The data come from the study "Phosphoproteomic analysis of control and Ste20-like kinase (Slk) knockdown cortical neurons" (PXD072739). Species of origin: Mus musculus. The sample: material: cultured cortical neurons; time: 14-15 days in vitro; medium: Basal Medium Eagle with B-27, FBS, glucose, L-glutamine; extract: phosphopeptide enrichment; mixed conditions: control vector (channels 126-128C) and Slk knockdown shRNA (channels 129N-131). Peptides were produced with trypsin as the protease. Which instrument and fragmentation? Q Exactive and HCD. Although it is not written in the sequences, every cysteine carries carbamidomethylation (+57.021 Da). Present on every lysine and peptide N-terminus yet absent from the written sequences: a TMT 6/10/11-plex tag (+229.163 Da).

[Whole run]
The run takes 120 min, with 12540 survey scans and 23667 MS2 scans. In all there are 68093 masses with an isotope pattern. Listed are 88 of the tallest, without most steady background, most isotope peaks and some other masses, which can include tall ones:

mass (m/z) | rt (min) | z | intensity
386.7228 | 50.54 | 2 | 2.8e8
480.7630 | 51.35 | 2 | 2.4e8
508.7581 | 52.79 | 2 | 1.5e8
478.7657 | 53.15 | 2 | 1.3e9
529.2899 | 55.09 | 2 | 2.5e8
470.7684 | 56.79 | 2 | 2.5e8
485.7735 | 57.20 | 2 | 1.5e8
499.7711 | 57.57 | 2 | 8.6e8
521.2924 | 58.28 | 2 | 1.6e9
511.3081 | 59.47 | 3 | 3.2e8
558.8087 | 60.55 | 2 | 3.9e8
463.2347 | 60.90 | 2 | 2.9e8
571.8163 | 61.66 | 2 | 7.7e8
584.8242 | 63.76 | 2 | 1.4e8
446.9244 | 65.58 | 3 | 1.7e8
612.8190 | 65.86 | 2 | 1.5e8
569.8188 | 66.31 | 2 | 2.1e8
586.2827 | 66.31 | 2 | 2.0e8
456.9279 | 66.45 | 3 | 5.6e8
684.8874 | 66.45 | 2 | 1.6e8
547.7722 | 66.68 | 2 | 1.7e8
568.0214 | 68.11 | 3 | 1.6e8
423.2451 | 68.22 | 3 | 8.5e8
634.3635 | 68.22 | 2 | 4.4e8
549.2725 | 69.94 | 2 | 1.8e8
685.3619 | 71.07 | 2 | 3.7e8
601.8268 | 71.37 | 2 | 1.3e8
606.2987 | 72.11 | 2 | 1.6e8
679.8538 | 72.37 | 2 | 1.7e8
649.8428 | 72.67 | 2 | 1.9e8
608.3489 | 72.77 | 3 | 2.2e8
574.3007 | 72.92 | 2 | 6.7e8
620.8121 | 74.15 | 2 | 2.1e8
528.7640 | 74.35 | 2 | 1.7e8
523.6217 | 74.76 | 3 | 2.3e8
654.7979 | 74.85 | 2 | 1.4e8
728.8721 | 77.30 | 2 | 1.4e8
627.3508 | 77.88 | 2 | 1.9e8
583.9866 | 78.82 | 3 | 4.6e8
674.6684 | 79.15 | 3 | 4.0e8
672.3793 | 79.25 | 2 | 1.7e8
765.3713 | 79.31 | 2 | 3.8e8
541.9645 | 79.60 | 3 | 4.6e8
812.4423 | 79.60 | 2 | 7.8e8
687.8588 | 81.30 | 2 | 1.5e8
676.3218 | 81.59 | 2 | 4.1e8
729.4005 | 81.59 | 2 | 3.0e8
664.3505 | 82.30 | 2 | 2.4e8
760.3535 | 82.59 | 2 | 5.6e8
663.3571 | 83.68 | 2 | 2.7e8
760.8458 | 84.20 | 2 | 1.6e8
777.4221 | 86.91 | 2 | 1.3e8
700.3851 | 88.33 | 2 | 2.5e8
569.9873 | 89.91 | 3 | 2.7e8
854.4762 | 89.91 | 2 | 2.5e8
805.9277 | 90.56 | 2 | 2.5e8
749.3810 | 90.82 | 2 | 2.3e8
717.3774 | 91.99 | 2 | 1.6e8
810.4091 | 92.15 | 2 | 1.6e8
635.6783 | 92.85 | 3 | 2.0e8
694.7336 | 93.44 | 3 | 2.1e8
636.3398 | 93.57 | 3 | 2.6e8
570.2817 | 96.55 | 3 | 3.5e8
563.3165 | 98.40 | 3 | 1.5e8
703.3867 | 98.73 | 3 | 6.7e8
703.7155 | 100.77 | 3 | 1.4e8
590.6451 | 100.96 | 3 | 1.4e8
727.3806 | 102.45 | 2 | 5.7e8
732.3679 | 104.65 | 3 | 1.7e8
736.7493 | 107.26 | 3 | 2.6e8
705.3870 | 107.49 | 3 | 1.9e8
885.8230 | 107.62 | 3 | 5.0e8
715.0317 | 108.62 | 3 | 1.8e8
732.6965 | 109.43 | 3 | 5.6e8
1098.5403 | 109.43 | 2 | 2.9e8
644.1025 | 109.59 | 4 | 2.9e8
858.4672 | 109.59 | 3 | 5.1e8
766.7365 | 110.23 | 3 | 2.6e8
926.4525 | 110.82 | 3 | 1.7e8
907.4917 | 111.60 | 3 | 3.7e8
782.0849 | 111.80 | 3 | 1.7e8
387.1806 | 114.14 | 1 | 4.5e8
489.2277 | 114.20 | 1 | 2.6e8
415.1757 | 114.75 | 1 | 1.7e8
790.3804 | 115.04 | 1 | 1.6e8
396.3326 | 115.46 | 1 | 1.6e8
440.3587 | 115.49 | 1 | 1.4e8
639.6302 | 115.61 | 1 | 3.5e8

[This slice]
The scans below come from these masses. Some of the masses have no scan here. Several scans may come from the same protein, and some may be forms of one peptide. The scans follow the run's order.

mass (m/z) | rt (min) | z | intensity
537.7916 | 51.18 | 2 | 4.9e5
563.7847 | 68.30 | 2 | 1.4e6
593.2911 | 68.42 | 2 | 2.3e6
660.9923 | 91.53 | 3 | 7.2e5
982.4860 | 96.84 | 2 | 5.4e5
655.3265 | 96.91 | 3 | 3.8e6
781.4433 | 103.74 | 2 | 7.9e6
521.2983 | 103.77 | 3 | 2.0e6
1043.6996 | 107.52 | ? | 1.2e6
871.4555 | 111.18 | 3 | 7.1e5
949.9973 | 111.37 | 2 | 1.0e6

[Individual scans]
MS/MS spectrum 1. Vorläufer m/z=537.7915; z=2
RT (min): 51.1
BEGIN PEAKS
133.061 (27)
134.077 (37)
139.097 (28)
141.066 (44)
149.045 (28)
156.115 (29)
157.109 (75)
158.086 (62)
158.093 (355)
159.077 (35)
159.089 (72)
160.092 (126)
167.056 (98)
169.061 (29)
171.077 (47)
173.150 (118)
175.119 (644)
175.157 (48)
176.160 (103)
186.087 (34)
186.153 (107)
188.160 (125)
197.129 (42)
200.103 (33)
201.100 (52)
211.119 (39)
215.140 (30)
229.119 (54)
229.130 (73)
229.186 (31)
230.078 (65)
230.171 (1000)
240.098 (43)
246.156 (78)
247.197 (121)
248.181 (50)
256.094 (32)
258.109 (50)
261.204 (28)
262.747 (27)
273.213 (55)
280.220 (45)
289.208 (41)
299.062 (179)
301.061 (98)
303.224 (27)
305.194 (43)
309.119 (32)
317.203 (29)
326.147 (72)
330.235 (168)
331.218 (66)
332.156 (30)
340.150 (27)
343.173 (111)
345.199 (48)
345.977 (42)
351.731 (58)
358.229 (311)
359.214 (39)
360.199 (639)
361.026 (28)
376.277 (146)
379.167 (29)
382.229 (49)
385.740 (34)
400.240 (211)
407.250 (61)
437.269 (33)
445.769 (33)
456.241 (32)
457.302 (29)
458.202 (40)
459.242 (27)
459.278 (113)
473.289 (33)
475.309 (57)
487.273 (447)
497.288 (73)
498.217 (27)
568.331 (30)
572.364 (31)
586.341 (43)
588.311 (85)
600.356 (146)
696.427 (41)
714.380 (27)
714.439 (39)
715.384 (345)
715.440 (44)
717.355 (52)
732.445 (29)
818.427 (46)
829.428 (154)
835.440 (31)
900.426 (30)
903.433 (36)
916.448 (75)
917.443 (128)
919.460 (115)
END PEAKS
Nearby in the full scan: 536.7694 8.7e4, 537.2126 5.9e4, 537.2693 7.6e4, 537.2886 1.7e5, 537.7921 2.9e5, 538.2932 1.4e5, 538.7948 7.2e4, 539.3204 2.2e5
Fragment matches: 157.109: y(1)-H2O, 158.093: y(1)-NH3, 175.119: y(1), 186.087: internal-NA, 229.119: internal-ID, 229.130: y(2)-NH3, 230.078: internal-DN, 230.171: cleaved tag, 246.156: y(2), 330.235: a(1), 343.173: y(3)-NH3, 358.229: b(1), 360.199: y(3), 458.202: y(4)-NH3, 459.278: a(2), 487.273: b(2), 572.364: a(3), 588.311: y(5), 600.356: b(3), 715.384: b(4), 717.355: y(6), 829.428: b(5)
Best match: QEIDNAR (confidence 80%); alternatively something unlisted (confidence 20%)
From: Homer protein homolog 1 (Homer1, Q9Z2Y3), if the peptide is right

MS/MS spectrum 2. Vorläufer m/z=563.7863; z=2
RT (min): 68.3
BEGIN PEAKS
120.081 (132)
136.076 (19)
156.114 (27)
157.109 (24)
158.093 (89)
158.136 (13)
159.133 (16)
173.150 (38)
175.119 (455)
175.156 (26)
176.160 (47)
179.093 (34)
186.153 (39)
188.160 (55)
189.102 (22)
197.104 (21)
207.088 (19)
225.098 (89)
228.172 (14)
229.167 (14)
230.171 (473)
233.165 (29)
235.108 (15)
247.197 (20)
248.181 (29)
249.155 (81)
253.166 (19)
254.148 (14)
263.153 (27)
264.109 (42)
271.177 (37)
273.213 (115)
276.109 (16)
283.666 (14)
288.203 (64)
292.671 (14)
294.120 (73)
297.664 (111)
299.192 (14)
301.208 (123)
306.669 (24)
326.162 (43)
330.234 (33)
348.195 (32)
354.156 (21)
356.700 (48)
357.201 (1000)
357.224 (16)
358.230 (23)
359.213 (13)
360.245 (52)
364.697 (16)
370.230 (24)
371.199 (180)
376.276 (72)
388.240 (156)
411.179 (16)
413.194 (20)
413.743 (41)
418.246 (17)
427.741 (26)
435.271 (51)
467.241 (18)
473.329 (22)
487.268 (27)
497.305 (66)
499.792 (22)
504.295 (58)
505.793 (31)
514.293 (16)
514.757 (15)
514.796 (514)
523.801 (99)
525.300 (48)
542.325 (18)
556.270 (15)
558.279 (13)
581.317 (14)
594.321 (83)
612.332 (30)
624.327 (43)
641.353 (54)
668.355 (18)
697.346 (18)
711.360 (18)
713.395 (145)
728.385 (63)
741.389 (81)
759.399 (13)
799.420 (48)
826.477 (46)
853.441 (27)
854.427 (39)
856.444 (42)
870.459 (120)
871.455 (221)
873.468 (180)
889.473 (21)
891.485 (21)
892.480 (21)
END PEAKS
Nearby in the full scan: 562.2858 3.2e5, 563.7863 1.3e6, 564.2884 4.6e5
Fragment matches: 120.081: imm(F), 157.109: y(1)-H2O, 158.093: y(1)-NH3, 175.119: y(1), 230.171: cleaved tag, 271.177: y(2)-NH3, 273.213: a(1), 288.203: y(2), 297.664: b(4)-H3PO4++, 301.208: b(1), 360.245: a(2), 364.697: y(6)-H3PO4++, 370.230: b(2)-H2O, 371.199: b(5)-H3PO4++, 388.240: b(2), 411.179: b(5)-H2O++, 418.246: y(3)-NH3, 427.741: b(6)-H3PO4++, 435.271: y(3), 497.305: a(3), 504.295: y(4)-H3PO4, 514.796: prec-H3PO4++, 525.300: b(3), 594.321: b(4)-H3PO4, 641.353: y(5)-H3PO4, 728.385: y(6)-H3PO4, 741.389: b(5)-H3PO4
Best match: ASHS(ph)FLR (confidence 99%)
From: Beta-soluble NSF attachment protein (Napb, P28663)

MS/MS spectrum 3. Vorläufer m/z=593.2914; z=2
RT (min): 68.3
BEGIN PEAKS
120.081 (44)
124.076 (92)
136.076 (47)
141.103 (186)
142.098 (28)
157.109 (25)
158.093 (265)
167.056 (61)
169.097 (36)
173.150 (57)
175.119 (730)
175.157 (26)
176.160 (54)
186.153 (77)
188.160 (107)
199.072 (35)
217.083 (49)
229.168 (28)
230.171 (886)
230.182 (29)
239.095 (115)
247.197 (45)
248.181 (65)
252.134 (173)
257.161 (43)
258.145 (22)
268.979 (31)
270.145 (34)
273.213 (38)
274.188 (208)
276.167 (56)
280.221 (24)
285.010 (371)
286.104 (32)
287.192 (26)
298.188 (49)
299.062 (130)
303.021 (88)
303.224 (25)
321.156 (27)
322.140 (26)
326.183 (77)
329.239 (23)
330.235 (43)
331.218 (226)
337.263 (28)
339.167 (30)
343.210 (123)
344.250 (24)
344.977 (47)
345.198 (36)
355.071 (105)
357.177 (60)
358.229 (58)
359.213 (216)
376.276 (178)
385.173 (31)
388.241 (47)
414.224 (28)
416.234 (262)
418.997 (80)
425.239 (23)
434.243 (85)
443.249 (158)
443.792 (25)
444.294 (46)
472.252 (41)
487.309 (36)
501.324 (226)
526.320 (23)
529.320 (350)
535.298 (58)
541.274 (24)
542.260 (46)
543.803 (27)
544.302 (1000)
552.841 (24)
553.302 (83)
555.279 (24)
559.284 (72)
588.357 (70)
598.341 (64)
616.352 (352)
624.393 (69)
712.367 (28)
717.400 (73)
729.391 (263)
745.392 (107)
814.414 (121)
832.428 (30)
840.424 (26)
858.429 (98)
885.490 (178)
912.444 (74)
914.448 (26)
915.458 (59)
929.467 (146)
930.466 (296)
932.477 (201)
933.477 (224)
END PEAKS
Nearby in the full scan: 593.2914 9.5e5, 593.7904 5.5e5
Fragment matches: 157.109: y(1)-H2O, 158.093: y(1)-NH3, 175.119: y(1), 199.072: internal-SE-H2O, 217.083: internal-SE, 230.171: cleaved tag, 257.161: y(2)-NH3, 258.145: internal-GLS, 274.188: y(2), 331.218: a(1), 343.210: y(3)-H3PO4, 359.213: b(1), 388.241: a(2), 416.234: b(2), 472.252: y(4)-H3PO4, 501.324: a(3), 529.320: b(3), 544.302: prec-H3PO4++, 559.284: y(5)-H3PO4, 588.357: a(4), 598.341: b(4)-H2O, 616.352: b(4), 717.400: a(5), 729.391: y(7)-H3PO4, 745.392: b(5), 814.414: b(6)-H3PO4
Best match: EGLSES(ph)VR (confidence 99%)
From: Serine/threonine-protein kinase ULK3 (Ulk3, Q3U3Q1)

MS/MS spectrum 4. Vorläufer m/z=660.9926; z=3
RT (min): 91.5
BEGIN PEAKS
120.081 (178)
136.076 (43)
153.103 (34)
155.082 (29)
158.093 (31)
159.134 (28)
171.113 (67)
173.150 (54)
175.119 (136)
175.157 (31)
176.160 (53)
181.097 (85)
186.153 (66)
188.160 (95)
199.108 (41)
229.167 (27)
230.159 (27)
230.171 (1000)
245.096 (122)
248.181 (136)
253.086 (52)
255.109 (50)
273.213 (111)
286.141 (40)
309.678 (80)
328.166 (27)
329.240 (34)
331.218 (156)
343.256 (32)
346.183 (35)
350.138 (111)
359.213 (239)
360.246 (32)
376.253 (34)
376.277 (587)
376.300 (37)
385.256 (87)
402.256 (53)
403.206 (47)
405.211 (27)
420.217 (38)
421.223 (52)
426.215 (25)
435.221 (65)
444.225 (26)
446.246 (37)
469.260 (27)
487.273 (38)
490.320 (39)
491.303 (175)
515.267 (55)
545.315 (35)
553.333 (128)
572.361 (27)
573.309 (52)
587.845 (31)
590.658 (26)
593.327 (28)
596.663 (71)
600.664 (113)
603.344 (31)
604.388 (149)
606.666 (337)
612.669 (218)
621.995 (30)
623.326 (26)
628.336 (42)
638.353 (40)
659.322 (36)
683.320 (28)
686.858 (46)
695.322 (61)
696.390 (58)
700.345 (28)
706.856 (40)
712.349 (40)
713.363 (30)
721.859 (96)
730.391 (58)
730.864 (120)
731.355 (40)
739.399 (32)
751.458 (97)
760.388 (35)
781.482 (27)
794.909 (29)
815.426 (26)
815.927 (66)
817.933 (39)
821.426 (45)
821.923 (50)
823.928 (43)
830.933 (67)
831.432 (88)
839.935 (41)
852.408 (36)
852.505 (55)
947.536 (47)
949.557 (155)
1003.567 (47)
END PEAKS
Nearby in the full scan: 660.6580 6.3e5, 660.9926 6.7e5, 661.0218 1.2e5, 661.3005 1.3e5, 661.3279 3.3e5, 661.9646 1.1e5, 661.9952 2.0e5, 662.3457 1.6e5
Fragment matches: 120.081: imm(F), 230.171: cleaved tag, 331.218: a(1), 359.213: b(1), 376.277: y(1), 446.246: b(2), 491.303: y(2), 515.267: b(3)-H3PO4, 553.333: y(7)++, 604.388: y(3), 751.458: y(4), 852.505: y(5), 949.557: y(6)
Best match: ESS(ph)M(ox)DRPTFLDK as its M+1 isotope (confidence 95%)
From: Trinucleotide repeat-containing gene 6C protein (Tnrc6c, Q3UHC0)

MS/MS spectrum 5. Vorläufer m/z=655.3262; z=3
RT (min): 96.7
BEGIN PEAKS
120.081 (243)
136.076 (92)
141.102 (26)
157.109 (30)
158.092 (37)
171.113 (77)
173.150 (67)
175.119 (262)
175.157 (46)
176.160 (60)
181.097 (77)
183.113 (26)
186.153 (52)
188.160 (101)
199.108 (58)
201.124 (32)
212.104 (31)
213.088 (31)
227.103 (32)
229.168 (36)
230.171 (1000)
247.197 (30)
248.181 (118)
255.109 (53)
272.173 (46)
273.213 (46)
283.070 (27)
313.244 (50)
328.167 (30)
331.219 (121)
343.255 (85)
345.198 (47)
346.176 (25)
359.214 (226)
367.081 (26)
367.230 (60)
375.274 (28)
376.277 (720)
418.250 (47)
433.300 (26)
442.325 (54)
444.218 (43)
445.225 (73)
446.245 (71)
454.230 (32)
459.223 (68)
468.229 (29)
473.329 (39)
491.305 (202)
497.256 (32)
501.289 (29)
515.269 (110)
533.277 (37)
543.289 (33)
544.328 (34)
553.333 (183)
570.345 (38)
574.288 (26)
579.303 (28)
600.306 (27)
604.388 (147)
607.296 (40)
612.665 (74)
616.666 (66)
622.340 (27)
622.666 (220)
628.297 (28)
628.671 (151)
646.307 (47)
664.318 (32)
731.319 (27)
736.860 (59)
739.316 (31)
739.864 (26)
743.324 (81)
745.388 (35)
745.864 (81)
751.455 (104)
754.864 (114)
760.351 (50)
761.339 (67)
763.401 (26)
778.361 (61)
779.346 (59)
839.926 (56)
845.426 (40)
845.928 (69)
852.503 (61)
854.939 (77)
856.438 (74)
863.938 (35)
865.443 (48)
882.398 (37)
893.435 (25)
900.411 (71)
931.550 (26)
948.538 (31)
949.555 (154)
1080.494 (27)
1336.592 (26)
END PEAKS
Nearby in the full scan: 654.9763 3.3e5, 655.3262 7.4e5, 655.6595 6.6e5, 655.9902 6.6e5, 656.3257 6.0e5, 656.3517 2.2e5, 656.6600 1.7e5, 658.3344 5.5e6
Fragment matches: 120.081: imm(F), 230.171: cleaved tag, 328.167: internal-PTF-H2O, 331.219: a(1), 346.176: internal-PTF, 359.214: b(1), 367.230: y(4)-H2O++, 376.277: y(1), 418.250: a(2), 446.245: b(2), 459.223: b(6)-H3PO4++, 491.305: y(2), 515.269: b(3)-H3PO4, 544.328: y(7)-H2O++, 553.333: y(7)++, 574.288: internal-PTFLD, 604.388: y(3), 622.666: prec-H3PO4+++, 646.307: b(4)-H3PO4, 745.864: b(11)-H3PO4++, 751.455: y(4), 761.339: b(5)-H3PO4, 852.503: y(5), 931.550: y(6)-H2O, 949.555: y(6)
Best match: ESS(ph)MDRPTFLDK (confidence 95%)
From: Trinucleotide repeat-containing gene 6C protein (Tnrc6c, Q3UHC0)

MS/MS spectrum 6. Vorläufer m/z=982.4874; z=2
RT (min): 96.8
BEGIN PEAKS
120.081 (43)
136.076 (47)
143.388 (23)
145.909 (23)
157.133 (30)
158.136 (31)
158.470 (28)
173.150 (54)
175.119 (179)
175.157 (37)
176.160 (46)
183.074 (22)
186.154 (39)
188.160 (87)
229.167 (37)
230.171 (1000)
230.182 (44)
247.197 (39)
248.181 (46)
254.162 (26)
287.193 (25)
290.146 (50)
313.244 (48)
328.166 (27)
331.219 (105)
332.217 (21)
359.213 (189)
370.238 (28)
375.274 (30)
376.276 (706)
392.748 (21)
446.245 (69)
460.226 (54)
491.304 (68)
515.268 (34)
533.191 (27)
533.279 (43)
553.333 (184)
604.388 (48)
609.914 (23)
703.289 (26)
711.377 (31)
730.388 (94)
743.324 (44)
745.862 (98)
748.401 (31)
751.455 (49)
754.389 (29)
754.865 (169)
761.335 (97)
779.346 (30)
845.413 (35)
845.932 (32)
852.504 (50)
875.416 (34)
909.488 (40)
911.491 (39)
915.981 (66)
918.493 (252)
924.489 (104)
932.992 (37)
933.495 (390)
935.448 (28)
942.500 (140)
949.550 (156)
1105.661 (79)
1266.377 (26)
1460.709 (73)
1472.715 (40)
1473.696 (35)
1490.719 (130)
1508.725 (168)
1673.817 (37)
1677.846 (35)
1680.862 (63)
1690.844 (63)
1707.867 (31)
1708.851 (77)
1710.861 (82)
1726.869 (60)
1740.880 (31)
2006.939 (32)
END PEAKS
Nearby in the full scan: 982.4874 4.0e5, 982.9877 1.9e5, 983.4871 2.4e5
Same neutral mass as scan 5, in a different charge state and at about the same time. Recurring here: that scan's b(2), y(1), y(2), y(3), y(4), y(5), y(6) and y(7)++.
Fragment matches: 120.081: imm(F), 230.171: cleaved tag, 331.219: a(1), 359.213: b(1), 376.276: y(1), 446.245: b(2), 491.304: y(2), 515.268: b(3)-H3PO4, 553.333: y(7)++, 604.388: y(3), 745.862: b(11)-H3PO4++, 751.455: y(4), 754.389: y(11)-H3PO4++, 761.335: b(5)-H3PO4, 852.504: y(5), 933.495: prec-H3PO4++, 949.550: y(6), 1105.661: y(7), 1490.719: b(11)-H3PO4
Best match: ESS(ph)MDRPTFLDK (confidence 98%)
From: Trinucleotide repeat-containing gene 6C protein (Tnrc6c, Q3UHC0)

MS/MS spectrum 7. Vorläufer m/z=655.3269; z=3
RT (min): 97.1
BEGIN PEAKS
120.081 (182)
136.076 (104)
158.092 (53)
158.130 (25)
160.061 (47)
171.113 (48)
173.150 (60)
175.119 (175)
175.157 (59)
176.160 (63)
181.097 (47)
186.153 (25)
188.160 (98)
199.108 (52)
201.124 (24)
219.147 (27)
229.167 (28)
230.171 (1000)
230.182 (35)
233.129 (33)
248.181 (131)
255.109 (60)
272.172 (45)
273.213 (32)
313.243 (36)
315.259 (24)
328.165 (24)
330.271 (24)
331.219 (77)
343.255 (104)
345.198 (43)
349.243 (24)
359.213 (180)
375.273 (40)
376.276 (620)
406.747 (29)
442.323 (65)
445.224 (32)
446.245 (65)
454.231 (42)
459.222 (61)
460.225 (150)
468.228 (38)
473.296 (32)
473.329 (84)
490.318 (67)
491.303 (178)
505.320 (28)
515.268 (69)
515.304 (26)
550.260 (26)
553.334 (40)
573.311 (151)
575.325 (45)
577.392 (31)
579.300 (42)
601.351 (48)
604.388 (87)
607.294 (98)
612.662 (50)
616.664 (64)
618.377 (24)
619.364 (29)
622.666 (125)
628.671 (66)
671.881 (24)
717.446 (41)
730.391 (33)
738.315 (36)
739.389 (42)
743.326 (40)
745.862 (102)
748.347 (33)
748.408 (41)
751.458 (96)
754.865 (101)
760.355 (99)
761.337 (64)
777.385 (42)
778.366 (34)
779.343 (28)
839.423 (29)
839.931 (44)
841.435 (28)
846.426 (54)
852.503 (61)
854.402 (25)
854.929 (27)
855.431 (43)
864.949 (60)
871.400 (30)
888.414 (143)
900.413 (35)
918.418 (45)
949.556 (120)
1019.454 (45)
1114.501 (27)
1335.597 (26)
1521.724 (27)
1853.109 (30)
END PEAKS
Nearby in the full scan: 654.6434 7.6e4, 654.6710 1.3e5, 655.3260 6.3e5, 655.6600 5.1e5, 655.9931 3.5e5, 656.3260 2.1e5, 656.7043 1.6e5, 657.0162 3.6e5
The same neutral mass as scan 6, in a different charge state and at about the same time. Recurring here: scan 6's b(2), y(1), y(2), y(3), y(4), y(5), y(6) and y(7)++.
Fragment matches: 120.081: imm(F), 230.171: cleaved tag, 331.219: a(1), 359.213: b(1), 376.276: y(1), 446.245: b(2), 459.222: b(6)-H3PO4++, 473.296: y(2)-H2O, 491.303: y(2), 515.268: b(3)-H3PO4, 553.334: y(7)++, 604.388: y(3), 622.666: prec-H3PO4+++, 745.862: b(11)-H3PO4++, 751.458: y(4), 761.337: b(5)-H3PO4, 852.503: y(5), 949.556: y(6)
Best match: ESS(ph)MDRPTFLDK (confidence 95%)
From: Trinucleotide repeat-containing gene 6C protein (Tnrc6c, Q3UHC0)

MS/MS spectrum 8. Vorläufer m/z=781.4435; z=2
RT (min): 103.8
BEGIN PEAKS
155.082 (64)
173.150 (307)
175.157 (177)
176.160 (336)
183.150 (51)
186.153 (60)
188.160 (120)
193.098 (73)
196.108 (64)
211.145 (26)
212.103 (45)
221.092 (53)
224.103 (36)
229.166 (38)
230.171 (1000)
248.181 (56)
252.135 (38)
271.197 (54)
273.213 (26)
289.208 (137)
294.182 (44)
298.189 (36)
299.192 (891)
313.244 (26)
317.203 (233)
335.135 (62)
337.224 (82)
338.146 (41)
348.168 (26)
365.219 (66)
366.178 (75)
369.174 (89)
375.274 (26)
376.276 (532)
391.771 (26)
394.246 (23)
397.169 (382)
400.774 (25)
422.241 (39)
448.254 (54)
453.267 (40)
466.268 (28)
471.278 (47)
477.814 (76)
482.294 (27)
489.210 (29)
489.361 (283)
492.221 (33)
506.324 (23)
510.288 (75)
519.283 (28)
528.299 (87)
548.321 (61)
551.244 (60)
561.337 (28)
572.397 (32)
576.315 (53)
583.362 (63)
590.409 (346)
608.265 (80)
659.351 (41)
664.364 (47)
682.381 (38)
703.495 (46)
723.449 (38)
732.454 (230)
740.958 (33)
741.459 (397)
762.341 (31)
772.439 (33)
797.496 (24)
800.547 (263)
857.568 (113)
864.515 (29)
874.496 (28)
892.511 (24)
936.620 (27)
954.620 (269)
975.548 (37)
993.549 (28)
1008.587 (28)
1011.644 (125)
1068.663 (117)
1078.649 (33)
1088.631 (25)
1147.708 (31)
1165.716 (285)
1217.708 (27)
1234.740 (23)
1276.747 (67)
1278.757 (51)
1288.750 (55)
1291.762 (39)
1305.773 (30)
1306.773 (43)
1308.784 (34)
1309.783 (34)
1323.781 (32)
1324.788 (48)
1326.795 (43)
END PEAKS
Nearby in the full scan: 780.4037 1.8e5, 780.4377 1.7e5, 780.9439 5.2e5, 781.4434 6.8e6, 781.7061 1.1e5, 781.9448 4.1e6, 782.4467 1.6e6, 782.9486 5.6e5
Fragment matches: 212.103: internal-PGG, 230.171: cleaved tag, 252.135: internal-PGP, 365.219: internal-PGPL, 366.178: internal-PGGPG, 369.174: a(1), 376.276: y(1), 391.771: y(5)-H2O++, 397.169: b(1), 400.774: y(5)++, 453.267: b(3)-H3PO4, 466.268: internal-PGPLT, 477.814: y(7)++, 489.361: y(2), 506.324: y(8)++, 510.288: b(4)-H3PO4, 551.244: b(3), 572.397: y(3)-H2O, 583.362: y(10)++, 590.409: y(3), 608.265: b(4), 664.364: b(6)-H3PO4, 703.495: y(4), 732.454: prec-H3PO4++, 762.341: b(6), 772.439: prec-H2O++, 800.547: y(5), 857.568: y(6), 874.496: b(8)-H3PO4, 954.620: y(7), 975.548: b(9)-H3PO4, 1011.644: y(8), 1068.663: y(9), 1088.631: b(10)-H3PO4, 1147.708: y(10)-H2O, 1165.716: y(10)
Best match: S(ph)PGGPGPLTLK (confidence 99%)
From: Zyxin (Zyx, Q62523)

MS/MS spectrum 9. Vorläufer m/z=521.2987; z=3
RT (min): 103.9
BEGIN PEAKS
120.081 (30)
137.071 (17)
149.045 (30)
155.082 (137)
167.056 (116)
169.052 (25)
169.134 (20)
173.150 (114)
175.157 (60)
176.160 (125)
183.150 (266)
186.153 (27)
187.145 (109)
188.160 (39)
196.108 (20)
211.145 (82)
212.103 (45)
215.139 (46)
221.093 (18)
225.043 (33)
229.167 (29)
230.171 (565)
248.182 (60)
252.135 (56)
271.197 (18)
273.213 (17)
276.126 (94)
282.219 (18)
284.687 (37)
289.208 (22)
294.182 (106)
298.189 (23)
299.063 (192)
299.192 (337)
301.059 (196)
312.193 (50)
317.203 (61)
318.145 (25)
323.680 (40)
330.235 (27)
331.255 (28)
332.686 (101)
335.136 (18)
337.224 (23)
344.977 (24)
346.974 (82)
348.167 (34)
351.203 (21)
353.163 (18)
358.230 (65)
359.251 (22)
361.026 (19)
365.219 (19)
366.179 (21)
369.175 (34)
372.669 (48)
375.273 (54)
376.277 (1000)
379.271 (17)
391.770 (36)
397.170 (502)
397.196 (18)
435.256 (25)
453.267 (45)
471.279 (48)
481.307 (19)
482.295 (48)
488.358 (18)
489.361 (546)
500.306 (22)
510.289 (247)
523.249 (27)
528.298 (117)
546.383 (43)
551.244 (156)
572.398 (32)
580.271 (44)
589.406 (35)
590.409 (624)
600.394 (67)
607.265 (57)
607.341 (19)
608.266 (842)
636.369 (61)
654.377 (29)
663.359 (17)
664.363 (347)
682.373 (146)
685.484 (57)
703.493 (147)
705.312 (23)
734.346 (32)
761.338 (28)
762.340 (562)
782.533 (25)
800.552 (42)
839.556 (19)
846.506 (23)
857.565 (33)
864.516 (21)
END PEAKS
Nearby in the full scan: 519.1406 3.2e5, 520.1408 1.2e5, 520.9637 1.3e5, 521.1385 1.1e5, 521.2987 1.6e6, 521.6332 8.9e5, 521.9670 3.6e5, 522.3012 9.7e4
The same neutral mass as scan 8, at another charge and at about the same time. Shared peaks include scan 8's b(4), b(6), y(1), y(2), y(3), y(4), y(5) and y(6).
Fragment matches: 155.082: internal-PG, 183.150: internal-PL-CO, 187.145: internal-LT-CO, 211.145: internal-PL, 212.103: internal-PGG, 215.139: internal-LT, 230.171: cleaved tag, 252.135: internal-PGP, 294.182: internal-PLT-H2O, 312.193: internal-PLT, 359.251: y(1)-NH3, 365.219: internal-PGPL, 366.179: internal-PGGPG, 369.175: a(1), 376.277: y(1), 391.770: y(5)-H2O++, 397.170: b(1), 453.267: b(3)-H3PO4, 489.361: y(2), 510.289: b(4)-H3PO4, 523.249: a(3), 551.244: b(3), 572.398: y(3)-H2O, 580.271: a(4), 590.409: y(3), 607.341: b(5)-H3PO4, 608.266: b(4), 664.363: b(6)-H3PO4, 685.484: y(4)-H2O, 703.493: y(4), 705.312: b(5), 734.346: a(6), 762.340: b(6), 782.533: y(5)-H2O, 800.552: y(5), 839.556: y(6)-H2O, 857.565: y(6)
Best match: S(ph)PGGPGPLTLK (confidence 99%)
From: Zyxin (Zyx, Q62523)

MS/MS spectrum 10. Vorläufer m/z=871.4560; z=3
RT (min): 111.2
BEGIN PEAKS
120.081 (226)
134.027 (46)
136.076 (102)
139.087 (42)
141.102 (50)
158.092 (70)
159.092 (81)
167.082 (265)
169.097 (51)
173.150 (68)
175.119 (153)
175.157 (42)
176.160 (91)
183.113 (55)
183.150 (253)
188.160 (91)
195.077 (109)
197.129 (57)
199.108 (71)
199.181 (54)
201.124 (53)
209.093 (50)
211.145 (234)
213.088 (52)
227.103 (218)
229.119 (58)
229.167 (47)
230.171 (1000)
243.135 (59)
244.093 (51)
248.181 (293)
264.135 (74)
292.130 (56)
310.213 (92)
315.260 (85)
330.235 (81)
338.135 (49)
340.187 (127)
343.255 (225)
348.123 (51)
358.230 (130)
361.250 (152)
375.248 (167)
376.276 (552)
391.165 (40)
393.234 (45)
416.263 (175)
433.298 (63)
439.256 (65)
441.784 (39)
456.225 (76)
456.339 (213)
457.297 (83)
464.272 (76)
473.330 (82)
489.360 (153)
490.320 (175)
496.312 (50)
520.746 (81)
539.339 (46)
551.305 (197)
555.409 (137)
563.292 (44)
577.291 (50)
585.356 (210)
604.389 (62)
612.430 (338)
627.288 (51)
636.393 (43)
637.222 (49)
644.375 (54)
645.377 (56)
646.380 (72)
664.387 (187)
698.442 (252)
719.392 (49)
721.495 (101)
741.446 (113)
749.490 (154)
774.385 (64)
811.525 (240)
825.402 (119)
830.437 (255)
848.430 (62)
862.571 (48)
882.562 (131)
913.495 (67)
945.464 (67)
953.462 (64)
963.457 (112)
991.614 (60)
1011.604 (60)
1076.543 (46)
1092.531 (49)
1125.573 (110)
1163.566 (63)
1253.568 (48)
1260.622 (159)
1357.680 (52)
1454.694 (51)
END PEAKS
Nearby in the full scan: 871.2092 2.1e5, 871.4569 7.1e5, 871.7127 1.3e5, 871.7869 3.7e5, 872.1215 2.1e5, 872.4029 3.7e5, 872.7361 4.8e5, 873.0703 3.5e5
Fragment matches: 120.081: imm(F), 158.092: y(1)-NH3, 175.119: y(1), 230.171: cleaved tag, 315.260: a(1), 340.187: internal-LEP, 343.255: b(1), 375.248: b(5)++, 391.165: internal-AFDG, 416.263: y(3), 456.339: b(2), 496.312: b(7)++, 555.409: b(3), 612.430: b(4), 644.375: y(5), 721.495: a(5), 749.490: b(5), 830.437: y(7), 862.571: b(6), 945.464: y(8), 991.614: b(7), 1092.531: y(9), 1163.566: y(10), 1260.622: y(11), 1357.680: y(12)
Best match: ILVGHLEPS(ph)PPAFDGELDLQR (confidence 90%)
From: Zinc finger protein 219 (Znf219, Q6IQX8)

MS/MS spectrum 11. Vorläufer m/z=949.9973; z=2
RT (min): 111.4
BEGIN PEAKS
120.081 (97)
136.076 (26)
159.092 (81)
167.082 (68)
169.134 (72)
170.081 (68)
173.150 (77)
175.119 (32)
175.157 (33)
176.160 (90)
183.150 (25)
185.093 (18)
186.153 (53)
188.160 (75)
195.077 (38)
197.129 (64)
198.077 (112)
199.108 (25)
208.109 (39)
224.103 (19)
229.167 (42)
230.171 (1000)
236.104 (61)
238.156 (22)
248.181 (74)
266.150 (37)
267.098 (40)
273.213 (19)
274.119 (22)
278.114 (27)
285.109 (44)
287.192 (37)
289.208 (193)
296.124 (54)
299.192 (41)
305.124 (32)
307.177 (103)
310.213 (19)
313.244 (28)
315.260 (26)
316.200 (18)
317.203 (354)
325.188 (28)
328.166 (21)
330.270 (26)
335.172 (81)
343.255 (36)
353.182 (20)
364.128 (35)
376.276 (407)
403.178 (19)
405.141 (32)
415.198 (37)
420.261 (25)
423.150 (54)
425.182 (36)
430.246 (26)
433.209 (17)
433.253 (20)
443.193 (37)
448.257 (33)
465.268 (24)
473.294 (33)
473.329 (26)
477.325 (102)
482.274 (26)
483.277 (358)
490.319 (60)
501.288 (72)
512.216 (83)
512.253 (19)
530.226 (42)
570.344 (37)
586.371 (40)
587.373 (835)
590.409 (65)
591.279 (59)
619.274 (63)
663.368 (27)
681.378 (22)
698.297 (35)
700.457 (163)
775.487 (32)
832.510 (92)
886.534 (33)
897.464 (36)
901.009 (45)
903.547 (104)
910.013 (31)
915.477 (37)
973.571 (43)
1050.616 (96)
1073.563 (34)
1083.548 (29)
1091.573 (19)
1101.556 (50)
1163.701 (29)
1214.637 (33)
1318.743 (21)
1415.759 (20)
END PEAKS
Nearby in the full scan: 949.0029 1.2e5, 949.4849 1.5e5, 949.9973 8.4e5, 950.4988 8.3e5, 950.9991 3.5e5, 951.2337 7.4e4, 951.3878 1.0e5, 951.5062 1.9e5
Fragment matches: 120.081: imm(F), 159.092: imm(W), 230.171: cleaved tag, 289.208: a(1), 317.203: b(1), 325.188: internal-LPN, 376.276: y(1), 433.209: internal-PTFS, 473.294: y(2)-NH3, 483.277: b(3)-H3PO4, 490.319: y(2), 570.344: y(3)-NH3, 587.373: y(3), 681.378: b(5)-H3PO4, 700.457: y(4), 886.534: y(5), 901.009: prec-H3PO4++, 915.477: b(7)-H3PO4, 973.571: y(6), 1101.556: b(8)-H3PO4, 1214.637: b(9)-H3PO4, 1318.743: y(9)
Best match: SPS(ph)PTFSWLPNK (confidence 75%); alternatively SPSPT(ph)FSWLPNK (confidence 20%)
From: Choline-phosphate cytidylyltransferase B (Pcyt1b, Q811Q9)

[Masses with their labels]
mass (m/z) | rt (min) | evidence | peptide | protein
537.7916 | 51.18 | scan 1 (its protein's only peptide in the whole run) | QEIDNAR (uncertain) | Homer1, if the peptide is right (rests on one peptide)
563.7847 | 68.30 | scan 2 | ASHS(ph)FLR | Napb
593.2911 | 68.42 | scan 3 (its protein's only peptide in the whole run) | EGLSES(ph)VR | Ulk3 (rests on one peptide)
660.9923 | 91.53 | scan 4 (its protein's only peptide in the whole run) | ESS(ph)M(ox)DRPTFLDK as its M+1 isotope | Tnrc6c (rests on one peptide)
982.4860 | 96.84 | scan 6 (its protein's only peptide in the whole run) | ESS(ph)MDRPTFLDK | Tnrc6c (rests on one peptide)
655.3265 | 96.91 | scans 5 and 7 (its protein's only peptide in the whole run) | ESS(ph)MDRPTFLDK | Tnrc6c (rests on one peptide)
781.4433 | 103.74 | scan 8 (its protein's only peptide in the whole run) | S(ph)PGGPGPLTLK | Zyx (rests on one peptide)
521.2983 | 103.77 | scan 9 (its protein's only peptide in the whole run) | S(ph)PGGPGPLTLK | Zyx (rests on one peptide)
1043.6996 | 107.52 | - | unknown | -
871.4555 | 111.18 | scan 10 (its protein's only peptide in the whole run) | ILVGHLEPS(ph)PPAFDGELDLQR | Znf219 (rests on one peptide)
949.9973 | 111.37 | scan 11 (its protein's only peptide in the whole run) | SPS(ph)PTFSWLPNK (site uncertain) | Pcyt1b (rests on one peptide)